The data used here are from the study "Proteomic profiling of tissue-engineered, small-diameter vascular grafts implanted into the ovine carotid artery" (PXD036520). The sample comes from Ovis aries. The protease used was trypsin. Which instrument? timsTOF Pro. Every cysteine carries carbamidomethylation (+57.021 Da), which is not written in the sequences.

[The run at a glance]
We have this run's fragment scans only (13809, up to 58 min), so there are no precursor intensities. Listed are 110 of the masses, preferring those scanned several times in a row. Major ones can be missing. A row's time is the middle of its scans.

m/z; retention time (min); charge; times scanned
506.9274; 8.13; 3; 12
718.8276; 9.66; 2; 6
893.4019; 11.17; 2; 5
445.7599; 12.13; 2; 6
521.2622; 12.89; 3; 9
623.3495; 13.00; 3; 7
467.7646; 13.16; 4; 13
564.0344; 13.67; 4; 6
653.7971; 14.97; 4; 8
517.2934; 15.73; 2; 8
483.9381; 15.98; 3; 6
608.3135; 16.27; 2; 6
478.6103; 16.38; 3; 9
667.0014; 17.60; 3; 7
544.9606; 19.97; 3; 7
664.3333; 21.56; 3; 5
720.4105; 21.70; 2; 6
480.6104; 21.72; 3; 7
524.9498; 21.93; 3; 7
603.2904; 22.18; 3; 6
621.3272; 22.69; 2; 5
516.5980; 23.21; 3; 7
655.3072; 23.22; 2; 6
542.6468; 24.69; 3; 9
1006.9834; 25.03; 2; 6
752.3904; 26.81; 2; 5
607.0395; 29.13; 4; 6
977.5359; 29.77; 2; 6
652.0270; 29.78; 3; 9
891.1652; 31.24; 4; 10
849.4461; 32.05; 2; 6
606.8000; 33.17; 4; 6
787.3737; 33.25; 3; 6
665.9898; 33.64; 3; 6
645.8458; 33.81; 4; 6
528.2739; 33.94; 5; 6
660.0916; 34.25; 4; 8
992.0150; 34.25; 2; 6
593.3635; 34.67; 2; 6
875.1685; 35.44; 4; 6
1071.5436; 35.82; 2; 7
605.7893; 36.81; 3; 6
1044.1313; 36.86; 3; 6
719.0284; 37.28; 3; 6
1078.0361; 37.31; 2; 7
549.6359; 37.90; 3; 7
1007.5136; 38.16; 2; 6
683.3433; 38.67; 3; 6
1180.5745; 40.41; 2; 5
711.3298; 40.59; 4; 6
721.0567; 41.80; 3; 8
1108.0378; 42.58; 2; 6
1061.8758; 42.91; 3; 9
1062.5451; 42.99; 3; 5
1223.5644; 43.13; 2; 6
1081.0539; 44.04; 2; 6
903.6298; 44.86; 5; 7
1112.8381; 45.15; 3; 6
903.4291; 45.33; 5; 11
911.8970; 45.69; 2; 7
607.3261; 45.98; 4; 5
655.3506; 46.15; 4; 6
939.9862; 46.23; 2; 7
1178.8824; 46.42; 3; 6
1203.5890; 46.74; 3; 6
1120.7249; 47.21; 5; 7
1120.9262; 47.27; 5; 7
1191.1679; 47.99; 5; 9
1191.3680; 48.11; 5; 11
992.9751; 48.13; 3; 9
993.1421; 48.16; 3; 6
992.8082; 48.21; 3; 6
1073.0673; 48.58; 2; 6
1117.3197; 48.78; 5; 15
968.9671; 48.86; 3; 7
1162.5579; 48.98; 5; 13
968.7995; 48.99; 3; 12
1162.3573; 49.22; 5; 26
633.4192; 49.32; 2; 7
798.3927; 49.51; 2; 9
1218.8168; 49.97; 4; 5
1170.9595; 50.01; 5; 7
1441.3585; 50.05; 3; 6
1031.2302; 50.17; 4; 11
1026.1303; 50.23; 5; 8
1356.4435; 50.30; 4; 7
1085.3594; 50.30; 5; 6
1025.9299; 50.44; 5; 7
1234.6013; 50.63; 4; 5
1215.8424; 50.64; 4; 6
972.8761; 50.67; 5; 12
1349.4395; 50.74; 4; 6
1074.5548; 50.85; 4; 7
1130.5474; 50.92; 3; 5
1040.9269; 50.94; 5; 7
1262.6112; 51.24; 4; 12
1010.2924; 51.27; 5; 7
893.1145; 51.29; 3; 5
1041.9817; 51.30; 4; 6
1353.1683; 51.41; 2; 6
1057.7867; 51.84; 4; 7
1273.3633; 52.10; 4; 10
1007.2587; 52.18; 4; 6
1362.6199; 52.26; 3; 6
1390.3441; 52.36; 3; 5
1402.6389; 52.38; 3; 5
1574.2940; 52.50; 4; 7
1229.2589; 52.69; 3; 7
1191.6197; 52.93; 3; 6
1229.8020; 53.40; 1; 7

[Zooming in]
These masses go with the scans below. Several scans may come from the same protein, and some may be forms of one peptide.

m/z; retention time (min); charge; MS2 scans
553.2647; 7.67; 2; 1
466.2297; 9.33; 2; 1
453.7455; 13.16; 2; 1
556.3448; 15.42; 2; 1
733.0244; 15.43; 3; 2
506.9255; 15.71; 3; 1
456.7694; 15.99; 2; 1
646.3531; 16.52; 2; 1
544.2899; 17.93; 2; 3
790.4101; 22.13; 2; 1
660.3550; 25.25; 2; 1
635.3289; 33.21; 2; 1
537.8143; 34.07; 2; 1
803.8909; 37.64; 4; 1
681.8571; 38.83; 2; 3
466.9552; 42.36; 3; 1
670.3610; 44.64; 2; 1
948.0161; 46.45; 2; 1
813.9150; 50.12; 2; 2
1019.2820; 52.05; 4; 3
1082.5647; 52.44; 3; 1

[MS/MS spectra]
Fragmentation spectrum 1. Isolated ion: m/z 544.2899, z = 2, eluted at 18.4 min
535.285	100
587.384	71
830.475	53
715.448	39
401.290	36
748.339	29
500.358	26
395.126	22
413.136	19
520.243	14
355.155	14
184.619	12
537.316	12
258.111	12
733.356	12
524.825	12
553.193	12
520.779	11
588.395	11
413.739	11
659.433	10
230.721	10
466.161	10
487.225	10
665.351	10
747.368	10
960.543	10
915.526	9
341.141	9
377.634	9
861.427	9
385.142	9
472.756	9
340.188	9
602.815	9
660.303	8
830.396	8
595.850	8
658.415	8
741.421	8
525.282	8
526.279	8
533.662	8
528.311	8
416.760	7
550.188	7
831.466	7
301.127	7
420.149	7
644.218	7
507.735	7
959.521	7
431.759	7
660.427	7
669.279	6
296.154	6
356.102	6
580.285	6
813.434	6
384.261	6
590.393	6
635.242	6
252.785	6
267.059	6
Peak identities: 258.111 [b2]; 356.102 [b3-NH3]; 384.261 [y3-NH3]; 401.290 [y3]; 413.136 [b4-NH3]; 500.358 [y4]; 535.285 [prec-H2O^2]; 587.384 [y5]; 658.415 [y6]; 669.279 [b7-H2O]; 715.448 [y7]; 813.434 [y8-NH3]; 830.475 [y8]; 959.521 [y9]
Candidate: QEN[+0.9840]GASVILR (prob. 99%)

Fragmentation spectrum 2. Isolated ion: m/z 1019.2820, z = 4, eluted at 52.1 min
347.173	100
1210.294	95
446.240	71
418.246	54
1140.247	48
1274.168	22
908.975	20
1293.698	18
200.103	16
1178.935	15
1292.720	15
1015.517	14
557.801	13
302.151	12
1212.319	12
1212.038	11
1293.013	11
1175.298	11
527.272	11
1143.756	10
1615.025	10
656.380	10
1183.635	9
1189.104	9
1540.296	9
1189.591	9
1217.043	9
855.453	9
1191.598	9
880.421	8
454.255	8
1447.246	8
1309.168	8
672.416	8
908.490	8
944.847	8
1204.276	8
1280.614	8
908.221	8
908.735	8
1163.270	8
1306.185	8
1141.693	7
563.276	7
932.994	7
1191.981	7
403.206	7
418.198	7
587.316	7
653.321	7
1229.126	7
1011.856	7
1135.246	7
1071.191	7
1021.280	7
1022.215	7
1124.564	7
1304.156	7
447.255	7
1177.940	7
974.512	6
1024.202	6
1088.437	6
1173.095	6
Peak identities: 200.103 [b2]; 347.173 [b3]; 418.246 [a4]; 446.240 [b4]; 587.316 [y10^2]; 656.380 [b6]; 1140.247 [y32^3]; 1177.940 [y33^3]; 1210.294 [y34^3]; 1293.698 [b13-H2O]
Candidate: AQFVPLPGSVSVEFAVAATDCIAKEVVDPTKCNLLAEK (prob. 60%)

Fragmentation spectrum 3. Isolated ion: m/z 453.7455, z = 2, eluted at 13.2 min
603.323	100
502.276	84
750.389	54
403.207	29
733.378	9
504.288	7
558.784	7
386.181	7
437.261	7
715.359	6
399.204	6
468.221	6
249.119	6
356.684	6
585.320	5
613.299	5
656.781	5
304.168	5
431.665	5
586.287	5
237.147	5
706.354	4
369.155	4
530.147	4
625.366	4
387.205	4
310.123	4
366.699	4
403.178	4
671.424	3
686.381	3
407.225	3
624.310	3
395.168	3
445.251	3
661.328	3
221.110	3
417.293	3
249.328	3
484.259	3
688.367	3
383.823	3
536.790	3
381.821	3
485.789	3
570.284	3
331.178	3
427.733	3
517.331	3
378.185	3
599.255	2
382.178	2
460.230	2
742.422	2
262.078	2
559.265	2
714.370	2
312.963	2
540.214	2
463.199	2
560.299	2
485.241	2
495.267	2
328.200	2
Peak identities: 304.168 [b3]; 366.699 [y6-H2O^2]; 386.181 [y3-NH3]; 387.205 [b4-H2O]; 403.207 [y3]; 502.276 [y4]; 504.288 [b5]; 585.320 [y5-H2O]; 603.323 [y5]; 750.389 [y6]
Candidate: GVFTVNNR (prob. 98%)

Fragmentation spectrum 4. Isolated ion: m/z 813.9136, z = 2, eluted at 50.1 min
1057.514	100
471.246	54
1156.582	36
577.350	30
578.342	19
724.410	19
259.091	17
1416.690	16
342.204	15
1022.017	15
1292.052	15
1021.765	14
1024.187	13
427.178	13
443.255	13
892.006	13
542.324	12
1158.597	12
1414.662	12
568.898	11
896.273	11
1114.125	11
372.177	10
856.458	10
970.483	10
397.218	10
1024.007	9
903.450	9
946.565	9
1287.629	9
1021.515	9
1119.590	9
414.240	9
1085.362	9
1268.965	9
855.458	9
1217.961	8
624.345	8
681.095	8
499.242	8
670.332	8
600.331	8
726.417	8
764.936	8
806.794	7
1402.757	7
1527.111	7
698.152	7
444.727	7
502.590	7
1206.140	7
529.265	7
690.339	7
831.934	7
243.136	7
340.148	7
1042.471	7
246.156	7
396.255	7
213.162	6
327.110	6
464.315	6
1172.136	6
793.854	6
Peak identities: 213.162 [b2]; 246.156 [y2]; 342.204 [b3]; 372.177 [internal IEE]; 471.246 [b4]; 529.265 [y9^2]; 577.350 [y5]; 724.410 [y6]; 855.458 [y7]; 970.483 [y8]; 1057.514 [y9]; 1156.582 [y10]; 1414.662 [y12]
Candidate: VIEEVSDMFAFIAR (prob. 99%)

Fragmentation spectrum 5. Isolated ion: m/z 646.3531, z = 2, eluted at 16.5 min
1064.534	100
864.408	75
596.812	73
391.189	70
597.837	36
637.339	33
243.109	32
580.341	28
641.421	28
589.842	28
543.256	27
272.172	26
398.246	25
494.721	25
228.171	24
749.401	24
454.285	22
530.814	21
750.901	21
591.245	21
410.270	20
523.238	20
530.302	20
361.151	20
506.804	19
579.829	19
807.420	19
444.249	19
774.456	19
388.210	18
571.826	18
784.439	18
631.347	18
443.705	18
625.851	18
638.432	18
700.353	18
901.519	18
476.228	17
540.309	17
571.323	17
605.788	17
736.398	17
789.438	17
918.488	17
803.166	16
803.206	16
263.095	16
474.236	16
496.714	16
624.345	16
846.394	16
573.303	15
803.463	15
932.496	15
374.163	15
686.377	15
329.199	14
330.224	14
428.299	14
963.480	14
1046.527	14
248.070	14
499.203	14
Peak identities: 228.171 [b2]; 361.151 [internal SCL]; 391.189 [y3]; 410.270 [b4-H2O]; 474.236 [internal SCLL]; 506.804 [b9-NH3^2]; 571.323 [b10-NH3^2]; 571.826 [b10-NH3^2 iso1]; 579.829 [b10^2]; 596.812 [y10^2]; 637.339 [prec-H2O^2]; 846.394 [y7-H2O]; 864.408 [y7]; 901.519 [b8]; 963.480 [y8]; 1046.527 [y9-H2O]; 1064.534 [y9]
Candidate: VKTVSCLLKED (prob. 99%)

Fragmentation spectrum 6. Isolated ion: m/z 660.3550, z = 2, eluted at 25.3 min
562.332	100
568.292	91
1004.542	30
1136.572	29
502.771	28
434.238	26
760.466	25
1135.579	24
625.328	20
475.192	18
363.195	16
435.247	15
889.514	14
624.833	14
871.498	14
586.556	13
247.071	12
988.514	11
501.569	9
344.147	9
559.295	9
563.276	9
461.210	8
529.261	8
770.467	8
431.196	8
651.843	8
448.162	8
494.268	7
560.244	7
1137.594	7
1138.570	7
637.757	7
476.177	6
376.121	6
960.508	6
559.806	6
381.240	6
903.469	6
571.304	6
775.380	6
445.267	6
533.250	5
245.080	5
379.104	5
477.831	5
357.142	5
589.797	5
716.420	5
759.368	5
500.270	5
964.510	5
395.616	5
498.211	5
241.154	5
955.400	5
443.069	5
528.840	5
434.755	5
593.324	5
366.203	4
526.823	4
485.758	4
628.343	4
Peak identities: 344.147 [internal DEV]; 363.195 [y3]; 431.196 [b4]; 434.238 [y4]; 445.267 [y8^2]; 494.268 [y9-NH3^2]; 502.771 [y9^2]; 559.295 [y10-H2O^2]; 560.244 [b5]; 562.332 [y5]; 568.292 [y10^2]; 624.833 [y11^2]; 651.843 [prec-NH3^2]; 760.466 [y7]; 871.498 [y8-H2O]; 889.514 [y8]; 1004.542 [y9]; 1135.579 [y10]
Candidate: ALMDEVVKATSR (prob. 99%)

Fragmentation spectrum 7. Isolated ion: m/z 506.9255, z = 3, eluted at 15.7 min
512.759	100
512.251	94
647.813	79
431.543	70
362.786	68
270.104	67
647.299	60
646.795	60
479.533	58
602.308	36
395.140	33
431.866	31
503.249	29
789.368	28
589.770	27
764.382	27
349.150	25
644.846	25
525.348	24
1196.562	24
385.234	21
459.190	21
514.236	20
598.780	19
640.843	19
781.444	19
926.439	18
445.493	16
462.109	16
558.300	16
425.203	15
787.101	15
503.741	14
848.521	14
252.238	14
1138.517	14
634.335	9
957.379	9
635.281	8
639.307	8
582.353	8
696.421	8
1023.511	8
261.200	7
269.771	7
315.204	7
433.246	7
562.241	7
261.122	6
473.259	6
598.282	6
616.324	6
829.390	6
Peak identities: 503.249 [y8-H2O^2]; 503.741 [y8-NH3^2]; 512.251 [y8^2]; 589.770 [y10-NH3^2]; 598.282 [y10^2]; 634.335 [y5]; 646.795 [y11^2]; 647.299 [y11^2 iso1]; 926.439 [y7]; 1023.511 [y8]; 1138.517 [y9]
Candidate: LLPGDPYEKACQK (prob. 99%)

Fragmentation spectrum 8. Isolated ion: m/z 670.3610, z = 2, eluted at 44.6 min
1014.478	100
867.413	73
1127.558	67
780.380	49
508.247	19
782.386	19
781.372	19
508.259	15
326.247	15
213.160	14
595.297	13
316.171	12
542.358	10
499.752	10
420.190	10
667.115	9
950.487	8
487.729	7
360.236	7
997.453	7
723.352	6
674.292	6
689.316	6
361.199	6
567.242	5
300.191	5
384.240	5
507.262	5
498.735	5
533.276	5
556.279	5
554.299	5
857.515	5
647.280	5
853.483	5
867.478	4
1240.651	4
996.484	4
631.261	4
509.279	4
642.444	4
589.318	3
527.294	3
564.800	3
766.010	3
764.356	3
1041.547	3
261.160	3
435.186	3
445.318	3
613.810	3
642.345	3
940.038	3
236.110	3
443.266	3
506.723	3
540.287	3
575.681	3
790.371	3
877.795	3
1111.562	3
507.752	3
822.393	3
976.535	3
Peak identities: 213.160 [b2]; 261.160 [internal LF]; 326.247 [b3]; 361.199 [y2]; 420.190 [internal FSGQ]; 498.735 [y8-H2O^2]; 507.752 [y8^2]; 508.259 [y3]; 595.297 [y4]; 723.352 [y5]; 780.380 [y6]; 867.413 [y7]; 996.484 [y8-H2O]; 997.453 [y8-NH3]; 1014.478 [y8]; 1127.558 [y9]; 1240.651 [y10]
Candidate: VLLFSGQSFWR (prob. 99%)

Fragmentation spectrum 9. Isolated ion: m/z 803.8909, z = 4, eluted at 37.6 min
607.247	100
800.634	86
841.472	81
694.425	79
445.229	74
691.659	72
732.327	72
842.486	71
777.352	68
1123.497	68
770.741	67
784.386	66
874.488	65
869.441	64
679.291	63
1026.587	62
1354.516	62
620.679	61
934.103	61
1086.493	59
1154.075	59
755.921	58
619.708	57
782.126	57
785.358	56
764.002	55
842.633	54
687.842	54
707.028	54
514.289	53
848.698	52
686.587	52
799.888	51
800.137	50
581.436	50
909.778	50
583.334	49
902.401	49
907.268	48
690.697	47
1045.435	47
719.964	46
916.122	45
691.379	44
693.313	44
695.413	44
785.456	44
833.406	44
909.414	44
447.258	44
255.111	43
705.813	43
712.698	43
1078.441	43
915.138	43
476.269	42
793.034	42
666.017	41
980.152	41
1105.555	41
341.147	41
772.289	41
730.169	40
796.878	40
Peak identities: 341.147 [b3]; 447.258 [internal FSVL]; 476.269 [y8-H2O^2]; 607.247 [b5]; 620.679 [y16^3]; 694.425 [y6]; 755.921 [y13^2]; 777.352 [b7]; 841.472 [y7]; 869.441 [y23^3]; 902.401 [b24^3]; 915.138 [y24^3]; 1078.441 [b10]; 1154.075 [y20^2]
Candidate: [-17.0265]-QQTEHAVEGDCDIHVLKQDGQFSVLFTK (prob. 90%)

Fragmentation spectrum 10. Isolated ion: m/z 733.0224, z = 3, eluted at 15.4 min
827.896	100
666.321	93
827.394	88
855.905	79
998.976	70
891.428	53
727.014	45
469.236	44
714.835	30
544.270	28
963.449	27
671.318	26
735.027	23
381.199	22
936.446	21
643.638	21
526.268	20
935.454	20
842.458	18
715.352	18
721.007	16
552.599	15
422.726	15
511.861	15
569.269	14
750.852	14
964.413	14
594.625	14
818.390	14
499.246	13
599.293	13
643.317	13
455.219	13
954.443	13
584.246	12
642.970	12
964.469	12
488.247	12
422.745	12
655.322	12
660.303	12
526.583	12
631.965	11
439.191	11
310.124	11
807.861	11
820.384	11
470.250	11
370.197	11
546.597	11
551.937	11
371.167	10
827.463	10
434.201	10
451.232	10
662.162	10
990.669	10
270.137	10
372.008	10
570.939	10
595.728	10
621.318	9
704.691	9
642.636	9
Peak identities: 469.236 [b6-H2O]; 526.268 [b7-H2O]; 544.270 [b7]; 599.293 [y11^2]; 642.636 [y21^3]; 642.970 [y21^3 iso1]; 671.318 [y13^2]; 714.835 [y14^2]; 727.014 [prec-H2O^3]; 818.390 [y17-H2O^2]; 827.394 [y17^2]; 827.896 [y17^2 iso1]; 855.905 [y18^2]; 891.428 [y19^2]; 954.443 [y21-H2O^2]; 963.449 [y21^2]; 998.976 [y22^2]
Candidate: SLAGSAGPGASSGPSGDHSELVTR (prob. 90%)

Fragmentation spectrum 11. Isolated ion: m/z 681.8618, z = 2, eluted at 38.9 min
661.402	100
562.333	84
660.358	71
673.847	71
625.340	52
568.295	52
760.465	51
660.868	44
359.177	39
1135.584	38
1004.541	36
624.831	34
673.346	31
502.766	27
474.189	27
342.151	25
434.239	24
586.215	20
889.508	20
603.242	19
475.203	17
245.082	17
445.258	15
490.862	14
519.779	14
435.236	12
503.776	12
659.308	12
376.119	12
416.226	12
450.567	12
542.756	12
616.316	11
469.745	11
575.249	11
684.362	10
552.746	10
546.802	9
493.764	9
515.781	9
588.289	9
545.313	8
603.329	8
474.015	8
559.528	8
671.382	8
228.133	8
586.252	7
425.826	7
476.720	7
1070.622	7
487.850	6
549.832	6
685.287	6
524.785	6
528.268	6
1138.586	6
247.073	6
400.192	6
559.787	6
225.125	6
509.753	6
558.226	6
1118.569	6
Against scan 6, this peptide measures about 43.01 Da heavier. The peaks in common include scan 6's y7, y8, y8^2, y9, y9^2, y10, y10^2 and y11^2.
Peak identities: 228.133 [b2]; 247.073 [internal MD]; 359.177 [b3]; 376.119 [internal MDE]; 416.226 [y4-H2O]; 434.239 [y4]; 445.258 [y8^2]; 493.764 [y9-H2O^2]; 502.766 [y9^2]; 545.313 [y5-NH3]; 559.787 [y10-NH3^2]; 562.333 [y5]; 568.295 [y10^2]; 575.249 [a5]; 603.242 [b5]; 616.316 [y11-NH3^2]; 624.831 [y11^2]; 661.402 [y6]; 673.346 [prec-NH3^2]; 760.465 [y7]; 889.508 [y8]; 1004.541 [y9]; 1118.569 [y10-NH3]; 1135.584 [y10]
Candidate: [+43.0058]-ALMDEVVKATSR (prob. 80%)

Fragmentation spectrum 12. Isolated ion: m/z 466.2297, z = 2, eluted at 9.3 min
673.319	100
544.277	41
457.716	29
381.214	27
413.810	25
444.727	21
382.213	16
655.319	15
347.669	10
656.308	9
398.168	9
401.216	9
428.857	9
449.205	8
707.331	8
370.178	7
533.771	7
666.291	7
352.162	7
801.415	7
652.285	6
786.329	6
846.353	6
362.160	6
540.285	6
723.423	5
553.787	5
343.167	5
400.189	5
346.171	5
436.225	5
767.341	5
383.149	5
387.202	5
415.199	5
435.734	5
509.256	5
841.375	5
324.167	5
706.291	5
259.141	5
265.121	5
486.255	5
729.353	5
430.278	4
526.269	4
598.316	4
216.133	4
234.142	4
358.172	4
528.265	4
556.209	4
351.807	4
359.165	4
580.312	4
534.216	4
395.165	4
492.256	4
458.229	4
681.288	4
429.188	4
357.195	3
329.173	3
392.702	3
Peak identities: 216.133 [y2-H2O]; 234.142 [y2]; 259.141 [b2]; 381.214 [y3]; 457.716 [prec-NH3^2]; 526.269 [y4-H2O]; 534.216 [b4-NH3]; 544.277 [y4]; 673.319 [y5]; 681.288 [b5-NH3]; 767.341 [b6-H2O]; 801.415 [y6]
Candidate: [+43.0058]-SKEYFSK (prob. 85%)

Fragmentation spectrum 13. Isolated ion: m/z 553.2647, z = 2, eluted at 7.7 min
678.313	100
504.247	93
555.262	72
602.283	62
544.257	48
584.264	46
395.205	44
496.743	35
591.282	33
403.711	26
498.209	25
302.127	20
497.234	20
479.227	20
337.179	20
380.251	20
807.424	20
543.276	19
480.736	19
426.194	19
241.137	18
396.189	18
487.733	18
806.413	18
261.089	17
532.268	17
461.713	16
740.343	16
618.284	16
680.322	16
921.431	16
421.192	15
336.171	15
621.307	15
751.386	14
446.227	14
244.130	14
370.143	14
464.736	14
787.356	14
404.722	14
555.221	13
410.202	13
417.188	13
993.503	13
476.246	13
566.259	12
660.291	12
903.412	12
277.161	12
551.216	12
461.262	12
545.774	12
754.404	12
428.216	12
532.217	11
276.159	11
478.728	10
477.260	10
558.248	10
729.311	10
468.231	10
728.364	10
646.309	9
Peak identities: 244.130 [internal DK]; 276.159 [y2]; 403.711 [y7^2]; 410.202 [b4-H2O]; 428.216 [b4]; 487.733 [y9-H2O^2]; 496.743 [y9^2]; 497.234 [b5-H2O]; 504.247 [y4]; 544.257 [prec-H2O^2]; 584.264 [b6-H2O]; 591.282 [y5]; 602.283 [b6]; 660.291 [y6-H2O]; 678.313 [y6]; 806.413 [y7]; 903.412 [y8-H2O]; 921.431 [y8]
Candidate: [+42.0106]-AADKSSPMEK (prob. 99%)

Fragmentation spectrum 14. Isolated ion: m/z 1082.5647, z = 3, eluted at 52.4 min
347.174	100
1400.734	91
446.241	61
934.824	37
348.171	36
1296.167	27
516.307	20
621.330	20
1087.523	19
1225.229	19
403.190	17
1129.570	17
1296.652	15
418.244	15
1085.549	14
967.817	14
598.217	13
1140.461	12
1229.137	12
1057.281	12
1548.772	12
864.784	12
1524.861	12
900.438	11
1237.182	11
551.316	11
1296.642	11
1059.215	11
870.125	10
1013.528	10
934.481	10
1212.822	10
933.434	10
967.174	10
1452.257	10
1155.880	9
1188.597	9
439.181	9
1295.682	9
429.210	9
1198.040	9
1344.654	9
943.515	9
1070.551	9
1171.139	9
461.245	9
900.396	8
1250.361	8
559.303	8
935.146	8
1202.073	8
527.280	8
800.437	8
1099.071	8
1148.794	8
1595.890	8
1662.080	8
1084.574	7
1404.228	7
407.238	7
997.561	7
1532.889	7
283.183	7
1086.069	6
Peak identities: 347.174 [b3]; 429.210 [b4-NH3]; 446.241 [b4]; 559.303 [y5]; 621.330 [y11-H2O^2]; 1295.682 [y25^2]; 1400.734 [y27^2]
Candidate: AQFVPLPGSVSVEFAVAATDCIAKEVVDPTK (prob. 60%)

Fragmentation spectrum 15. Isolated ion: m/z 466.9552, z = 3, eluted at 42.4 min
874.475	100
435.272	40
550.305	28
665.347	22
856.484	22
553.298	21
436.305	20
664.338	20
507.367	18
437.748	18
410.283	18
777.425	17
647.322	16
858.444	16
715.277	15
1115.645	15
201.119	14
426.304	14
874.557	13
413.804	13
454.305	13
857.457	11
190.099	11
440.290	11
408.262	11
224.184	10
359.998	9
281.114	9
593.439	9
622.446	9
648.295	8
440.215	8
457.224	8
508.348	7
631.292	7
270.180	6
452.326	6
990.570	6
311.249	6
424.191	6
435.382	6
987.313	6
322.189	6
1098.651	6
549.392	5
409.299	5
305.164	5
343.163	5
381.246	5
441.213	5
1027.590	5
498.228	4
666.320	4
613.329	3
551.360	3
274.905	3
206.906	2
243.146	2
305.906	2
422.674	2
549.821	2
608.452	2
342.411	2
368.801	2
Peak identities: 305.164 [y2-NH3]; 322.189 [y2]; 343.163 [internal LND]; 426.304 [internal ALKI]; 435.272 [y3]; 437.748 [y7^2]; 440.215 [internal PLND]; 452.326 [internal LKIP]; 507.367 [b5-H2O]; 508.348 [b5-NH3]; 549.821 [y9-NH3^2]; 550.305 [y4]; 553.298 [internal PLNDI]; 647.322 [y5-NH3]; 664.338 [y5]; 777.425 [y6]; 856.484 [y7-H2O]; 857.457 [y7-NH3]; 874.475 [y7]; 1098.651 [y9-NH3]; 1115.645 [y9]
Candidate: VALKIPLNDIFR (prob. 99%)

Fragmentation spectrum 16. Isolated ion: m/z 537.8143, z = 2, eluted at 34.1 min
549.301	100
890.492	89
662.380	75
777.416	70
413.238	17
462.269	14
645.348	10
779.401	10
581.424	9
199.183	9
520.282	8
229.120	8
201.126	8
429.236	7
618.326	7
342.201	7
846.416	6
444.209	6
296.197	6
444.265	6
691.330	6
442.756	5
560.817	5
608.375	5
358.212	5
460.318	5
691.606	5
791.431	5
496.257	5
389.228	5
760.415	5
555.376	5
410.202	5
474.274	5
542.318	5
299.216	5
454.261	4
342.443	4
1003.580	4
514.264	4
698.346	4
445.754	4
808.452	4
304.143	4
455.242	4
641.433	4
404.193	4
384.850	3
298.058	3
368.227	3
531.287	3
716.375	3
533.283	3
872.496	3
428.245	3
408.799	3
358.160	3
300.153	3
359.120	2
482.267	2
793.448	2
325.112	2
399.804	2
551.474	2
Peak identities: 201.126 [internal IS]; 229.120 [internal LD]; 342.201 [internal LLD]; 358.212 [y3-NH3]; 413.238 [b4]; 429.236 [internal LDIS]; 444.265 [y4-H2O]; 445.754 [y8^2]; 462.269 [y4]; 531.287 [y5-H2O]; 549.301 [y5]; 645.348 [y6-NH3]; 662.380 [y6]; 777.416 [y7]; 872.496 [y8-H2O]; 890.492 [y8]; 1003.580 [y9]
Candidate: ALLDISSSLR (prob. 99%)

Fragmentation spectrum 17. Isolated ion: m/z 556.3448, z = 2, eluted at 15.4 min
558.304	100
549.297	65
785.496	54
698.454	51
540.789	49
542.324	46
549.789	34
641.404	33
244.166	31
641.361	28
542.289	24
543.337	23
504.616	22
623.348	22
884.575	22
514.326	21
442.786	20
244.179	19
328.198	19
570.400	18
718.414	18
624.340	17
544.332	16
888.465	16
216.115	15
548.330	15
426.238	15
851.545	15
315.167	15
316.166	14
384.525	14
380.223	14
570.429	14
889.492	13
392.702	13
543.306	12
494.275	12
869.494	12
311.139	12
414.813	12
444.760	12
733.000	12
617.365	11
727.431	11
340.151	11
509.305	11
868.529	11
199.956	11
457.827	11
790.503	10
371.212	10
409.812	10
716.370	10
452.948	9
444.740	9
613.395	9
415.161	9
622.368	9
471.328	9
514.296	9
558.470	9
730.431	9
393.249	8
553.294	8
Peak identities: 244.166 [y2]; 315.167 [internal VSQ]; 393.249 [y7^2]; 442.786 [y8^2]; 471.328 [y4]; 514.296 [a6]; 542.289 [b6]; 570.400 [y5]; 623.348 [b7-H2O]; 624.340 [b7-NH3]; 641.361 [b7]; 698.454 [y6]; 785.496 [y7]; 868.529 [b9]
Candidate: GGIVSQVKVPK (prob. 99%)

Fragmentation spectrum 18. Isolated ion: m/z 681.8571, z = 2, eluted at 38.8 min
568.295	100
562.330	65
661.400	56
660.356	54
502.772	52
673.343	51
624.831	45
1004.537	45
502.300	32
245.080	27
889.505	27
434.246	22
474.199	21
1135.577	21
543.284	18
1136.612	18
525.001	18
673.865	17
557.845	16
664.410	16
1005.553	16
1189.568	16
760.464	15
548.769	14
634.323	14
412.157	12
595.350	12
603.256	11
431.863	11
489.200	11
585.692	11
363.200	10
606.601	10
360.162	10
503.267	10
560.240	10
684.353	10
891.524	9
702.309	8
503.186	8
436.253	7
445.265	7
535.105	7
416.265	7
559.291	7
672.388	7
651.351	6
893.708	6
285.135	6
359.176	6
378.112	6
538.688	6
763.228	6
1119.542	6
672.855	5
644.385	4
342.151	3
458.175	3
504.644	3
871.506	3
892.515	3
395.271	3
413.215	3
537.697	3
Against scan 6, the neutral mass is about 43.00 Da heavier. Shared peaks include that scan's y7, y8, y8^2, y9, y9^2, y10, y10^2 and y11^2. Shifted by that mass: that scan's b4 to 474.199, b5 to 603.256.
Peak identities: 359.176 [b3]; 360.162 [internal LMD]; 363.200 [y3]; 436.253 [y8-H2O^2]; 445.265 [y8^2]; 474.199 [b4]; 489.200 [internal LMDE]; 502.772 [y9^2]; 559.291 [y10-H2O^2]; 562.330 [y5]; 568.295 [y10^2]; 603.256 [b5]; 624.831 [y11^2]; 644.385 [y6-NH3]; 661.400 [y6]; 672.855 [prec-H2O^2]; 673.343 [prec-NH3^2]; 702.309 [b6]; 760.464 [y7]; 871.506 [y8-H2O]; 889.505 [y8]; 1004.537 [y9]; 1135.577 [y10]
Candidate: [+43.0058]-ALMDEVVKATSR (prob. 85%)

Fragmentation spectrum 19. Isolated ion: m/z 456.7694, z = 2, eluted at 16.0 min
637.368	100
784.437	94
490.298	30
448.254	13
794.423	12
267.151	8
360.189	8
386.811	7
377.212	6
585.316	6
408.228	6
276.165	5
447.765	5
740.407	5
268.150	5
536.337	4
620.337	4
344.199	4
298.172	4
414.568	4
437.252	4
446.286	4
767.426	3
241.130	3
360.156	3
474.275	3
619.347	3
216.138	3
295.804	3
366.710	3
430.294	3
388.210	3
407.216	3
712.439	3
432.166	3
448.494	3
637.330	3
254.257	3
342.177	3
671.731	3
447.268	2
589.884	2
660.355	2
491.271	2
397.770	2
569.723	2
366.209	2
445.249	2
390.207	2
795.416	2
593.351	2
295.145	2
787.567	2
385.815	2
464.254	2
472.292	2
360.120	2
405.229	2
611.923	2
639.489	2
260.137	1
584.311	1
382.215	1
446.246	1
Peak identities: 276.165 [y2]; 295.145 [internal FF]; 360.189 [y3-NH3]; 377.212 [y3]; 405.229 [b3-H2O]; 408.228 [internal FFL]; 447.765 [prec-H2O^2]; 448.254 [prec-NH3^2]; 472.292 [y4-H2O]; 490.298 [y4]; 619.347 [y5-H2O]; 620.337 [b5-NH3]; 637.368 [b5]; 784.437 [y6]
Candidate: KFFLTTR (prob. 95%)

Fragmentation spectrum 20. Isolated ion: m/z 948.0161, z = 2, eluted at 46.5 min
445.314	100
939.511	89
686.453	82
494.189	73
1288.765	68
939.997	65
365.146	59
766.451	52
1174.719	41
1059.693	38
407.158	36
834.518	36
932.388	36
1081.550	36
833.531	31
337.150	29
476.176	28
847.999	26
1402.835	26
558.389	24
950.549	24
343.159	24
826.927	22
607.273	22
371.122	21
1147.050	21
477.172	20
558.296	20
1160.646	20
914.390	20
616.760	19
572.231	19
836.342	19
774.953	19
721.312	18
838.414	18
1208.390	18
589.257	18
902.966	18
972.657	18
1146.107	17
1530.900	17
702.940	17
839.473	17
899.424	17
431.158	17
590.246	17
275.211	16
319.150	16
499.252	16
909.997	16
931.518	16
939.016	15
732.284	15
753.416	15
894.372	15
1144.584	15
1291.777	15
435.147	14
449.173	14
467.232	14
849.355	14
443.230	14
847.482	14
Peak identities: none
Candidate: unassigned

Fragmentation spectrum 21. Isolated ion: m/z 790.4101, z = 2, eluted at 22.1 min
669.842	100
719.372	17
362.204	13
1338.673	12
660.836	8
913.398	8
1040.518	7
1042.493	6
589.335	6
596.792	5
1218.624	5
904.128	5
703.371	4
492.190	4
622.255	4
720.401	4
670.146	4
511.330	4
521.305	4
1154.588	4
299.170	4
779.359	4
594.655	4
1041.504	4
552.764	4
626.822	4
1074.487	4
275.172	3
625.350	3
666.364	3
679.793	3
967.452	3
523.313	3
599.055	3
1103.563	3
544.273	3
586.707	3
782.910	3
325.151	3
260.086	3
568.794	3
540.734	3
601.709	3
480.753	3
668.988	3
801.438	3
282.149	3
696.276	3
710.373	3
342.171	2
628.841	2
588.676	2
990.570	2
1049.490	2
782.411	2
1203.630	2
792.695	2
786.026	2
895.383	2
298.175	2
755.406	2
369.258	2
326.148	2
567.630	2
Peak identities: 260.086 [internal DSG]; 275.172 [y3]; 298.175 [internal PSI]; 362.204 [y4]; 521.305 [b6-H2O]; 568.794 [y10-H2O^2]; 589.335 [internal PSIKY]; 660.836 [y12-H2O^2]; 669.842 [y12^2]; 710.373 [y13-H2O^2]; 719.372 [y13^2]; 913.398 [y8]; 1041.504 [y9]; 1154.588 [y10]; 1218.624 [b11]; 1338.673 [y12]
Candidate: AAVPSIKYCLDSGAK (prob. 99%)

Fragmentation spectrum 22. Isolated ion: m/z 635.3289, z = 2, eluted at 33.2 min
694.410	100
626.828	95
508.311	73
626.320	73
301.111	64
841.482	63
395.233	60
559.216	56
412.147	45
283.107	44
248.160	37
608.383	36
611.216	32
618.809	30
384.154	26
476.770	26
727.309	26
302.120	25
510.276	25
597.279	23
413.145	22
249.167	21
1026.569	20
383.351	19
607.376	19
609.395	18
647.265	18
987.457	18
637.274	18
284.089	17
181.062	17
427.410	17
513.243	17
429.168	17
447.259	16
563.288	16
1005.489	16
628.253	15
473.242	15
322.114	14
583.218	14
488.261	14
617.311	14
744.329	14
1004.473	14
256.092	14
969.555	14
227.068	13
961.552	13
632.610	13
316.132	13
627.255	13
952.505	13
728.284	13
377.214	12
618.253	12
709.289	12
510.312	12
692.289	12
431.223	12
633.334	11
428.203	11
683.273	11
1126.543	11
Peak identities: 227.068 [b2-NH3]; 248.160 [y2]; 283.107 [b3-H2O]; 284.089 [b3-NH3]; 301.111 [b3]; 377.214 [y3-H2O]; 395.233 [y3]; 412.147 [b4-NH3]; 429.168 [b4]; 447.259 [internal FSVL]; 476.770 [y8-NH3^2]; 508.311 [y4]; 559.216 [b5-NH3]; 607.376 [y5]; 626.320 [prec-H2O^2]; 694.410 [y6]; 744.329 [b7-H2O]; 841.482 [y7]; 952.505 [y8-NH3]; 969.555 [y8]; 1004.473 [b9-H2O]; 1026.569 [y9]
Candidate: QDGQFSVLFTK (prob. 99%)

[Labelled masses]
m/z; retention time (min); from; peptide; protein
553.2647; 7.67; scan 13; [+42.0106]-AADKSSPMEK; Indoleamine 2,3-dioxygenase 1 (A0A342B8N6)
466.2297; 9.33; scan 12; [+43.0058]-SKEYFSK; Peroxiredoxin-1 (A0A836AHS9)
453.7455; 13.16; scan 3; GVFTVNNR; LAMP2
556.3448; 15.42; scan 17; GGIVSQVKVPK; UBA1
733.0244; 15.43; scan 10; SLAGSAGPGASSGPSGDHSELVTR; EEF1D
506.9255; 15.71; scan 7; LLPGDPYEKACQK; Uncharacterized protein (A0AC11BCS5)
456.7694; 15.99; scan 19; KFFLTTR; Calpain-2 catalytic subunit (A0A6P3CWW1)
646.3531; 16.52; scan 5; VKTVSCLLKED; Indoleamine 2,3-dioxygenase 1 (A0A342B8N6)
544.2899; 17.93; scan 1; QEN[+0.9840]GASVILR; EEF1D
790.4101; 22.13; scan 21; AAVPSIKYCLDSGAK; PGK1
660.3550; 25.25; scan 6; ALMDEVVKATSR; PGK1
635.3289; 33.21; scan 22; QDGQFSVLFTK; AHSG
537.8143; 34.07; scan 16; ALLDISSSLR; Indoleamine 2,3-dioxygenase 1 (A0A342B8N6)
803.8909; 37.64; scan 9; [-17.0265]-QQTEHAVEGDCDIHVLKQDGQFSVLFTK; AHSG
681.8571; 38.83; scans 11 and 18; [+43.0058]-ALMDEVVKATSR; PGK1
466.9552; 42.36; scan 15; VALKIPLNDIFR; LAMP2
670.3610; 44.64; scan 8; VLLFSGQSFWR; Matrix metalloproteinase-9 (A0A836A823)
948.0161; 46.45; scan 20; no label; -
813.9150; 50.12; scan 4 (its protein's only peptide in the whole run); VIEEVSDMFAFIAR; Prolyl endopeptidase (A0A836D0S2) (rests on one peptide)
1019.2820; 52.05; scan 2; AQFVPLPGSVSVEFAVAATDCIAKEVVDPTKCNLLAEK (uncertain); AHSG, if the peptide is right
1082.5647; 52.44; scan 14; AQFVPLPGSVSVEFAVAATDCIAKEVVDPTK (uncertain); AHSG, if the peptide is right

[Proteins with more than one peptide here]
- Scans 1 and 10: 2 peptides of Elongation factor 1-delta (EEF1D, Q717R8). These scans cover residues 39-48 and 60-83 of its 277 residues.
- Scans 3 and 15: 2 peptides of Lysosomal associated membrane protein 2 (LAMP2, A0AC11CDY9). These scans cover residues 223-242 of its 495 residues.
- Scans 5, 13 and 16: 3 peptides of Indoleamine 2,3-dioxygenase 1 (A0A342B8N6). These scans cover residues 2-11, 203-212 and 400-410 of its 410 residues.
- Scans 6, 18 and 21: 2 peptides of Phosphoglycerate kinase (PGK1, B7TJ13). These scans cover residues 42-56 and 354-365 of its 417 residues. Scan 11 may belong here too.
- Scans 9 and 22: 2 peptides of Alpha-2-HS-glycoprotein (AHSG, P29701). These scans cover residues 104-131 of its 364 residues. Scans 2 and 14 may belong here too.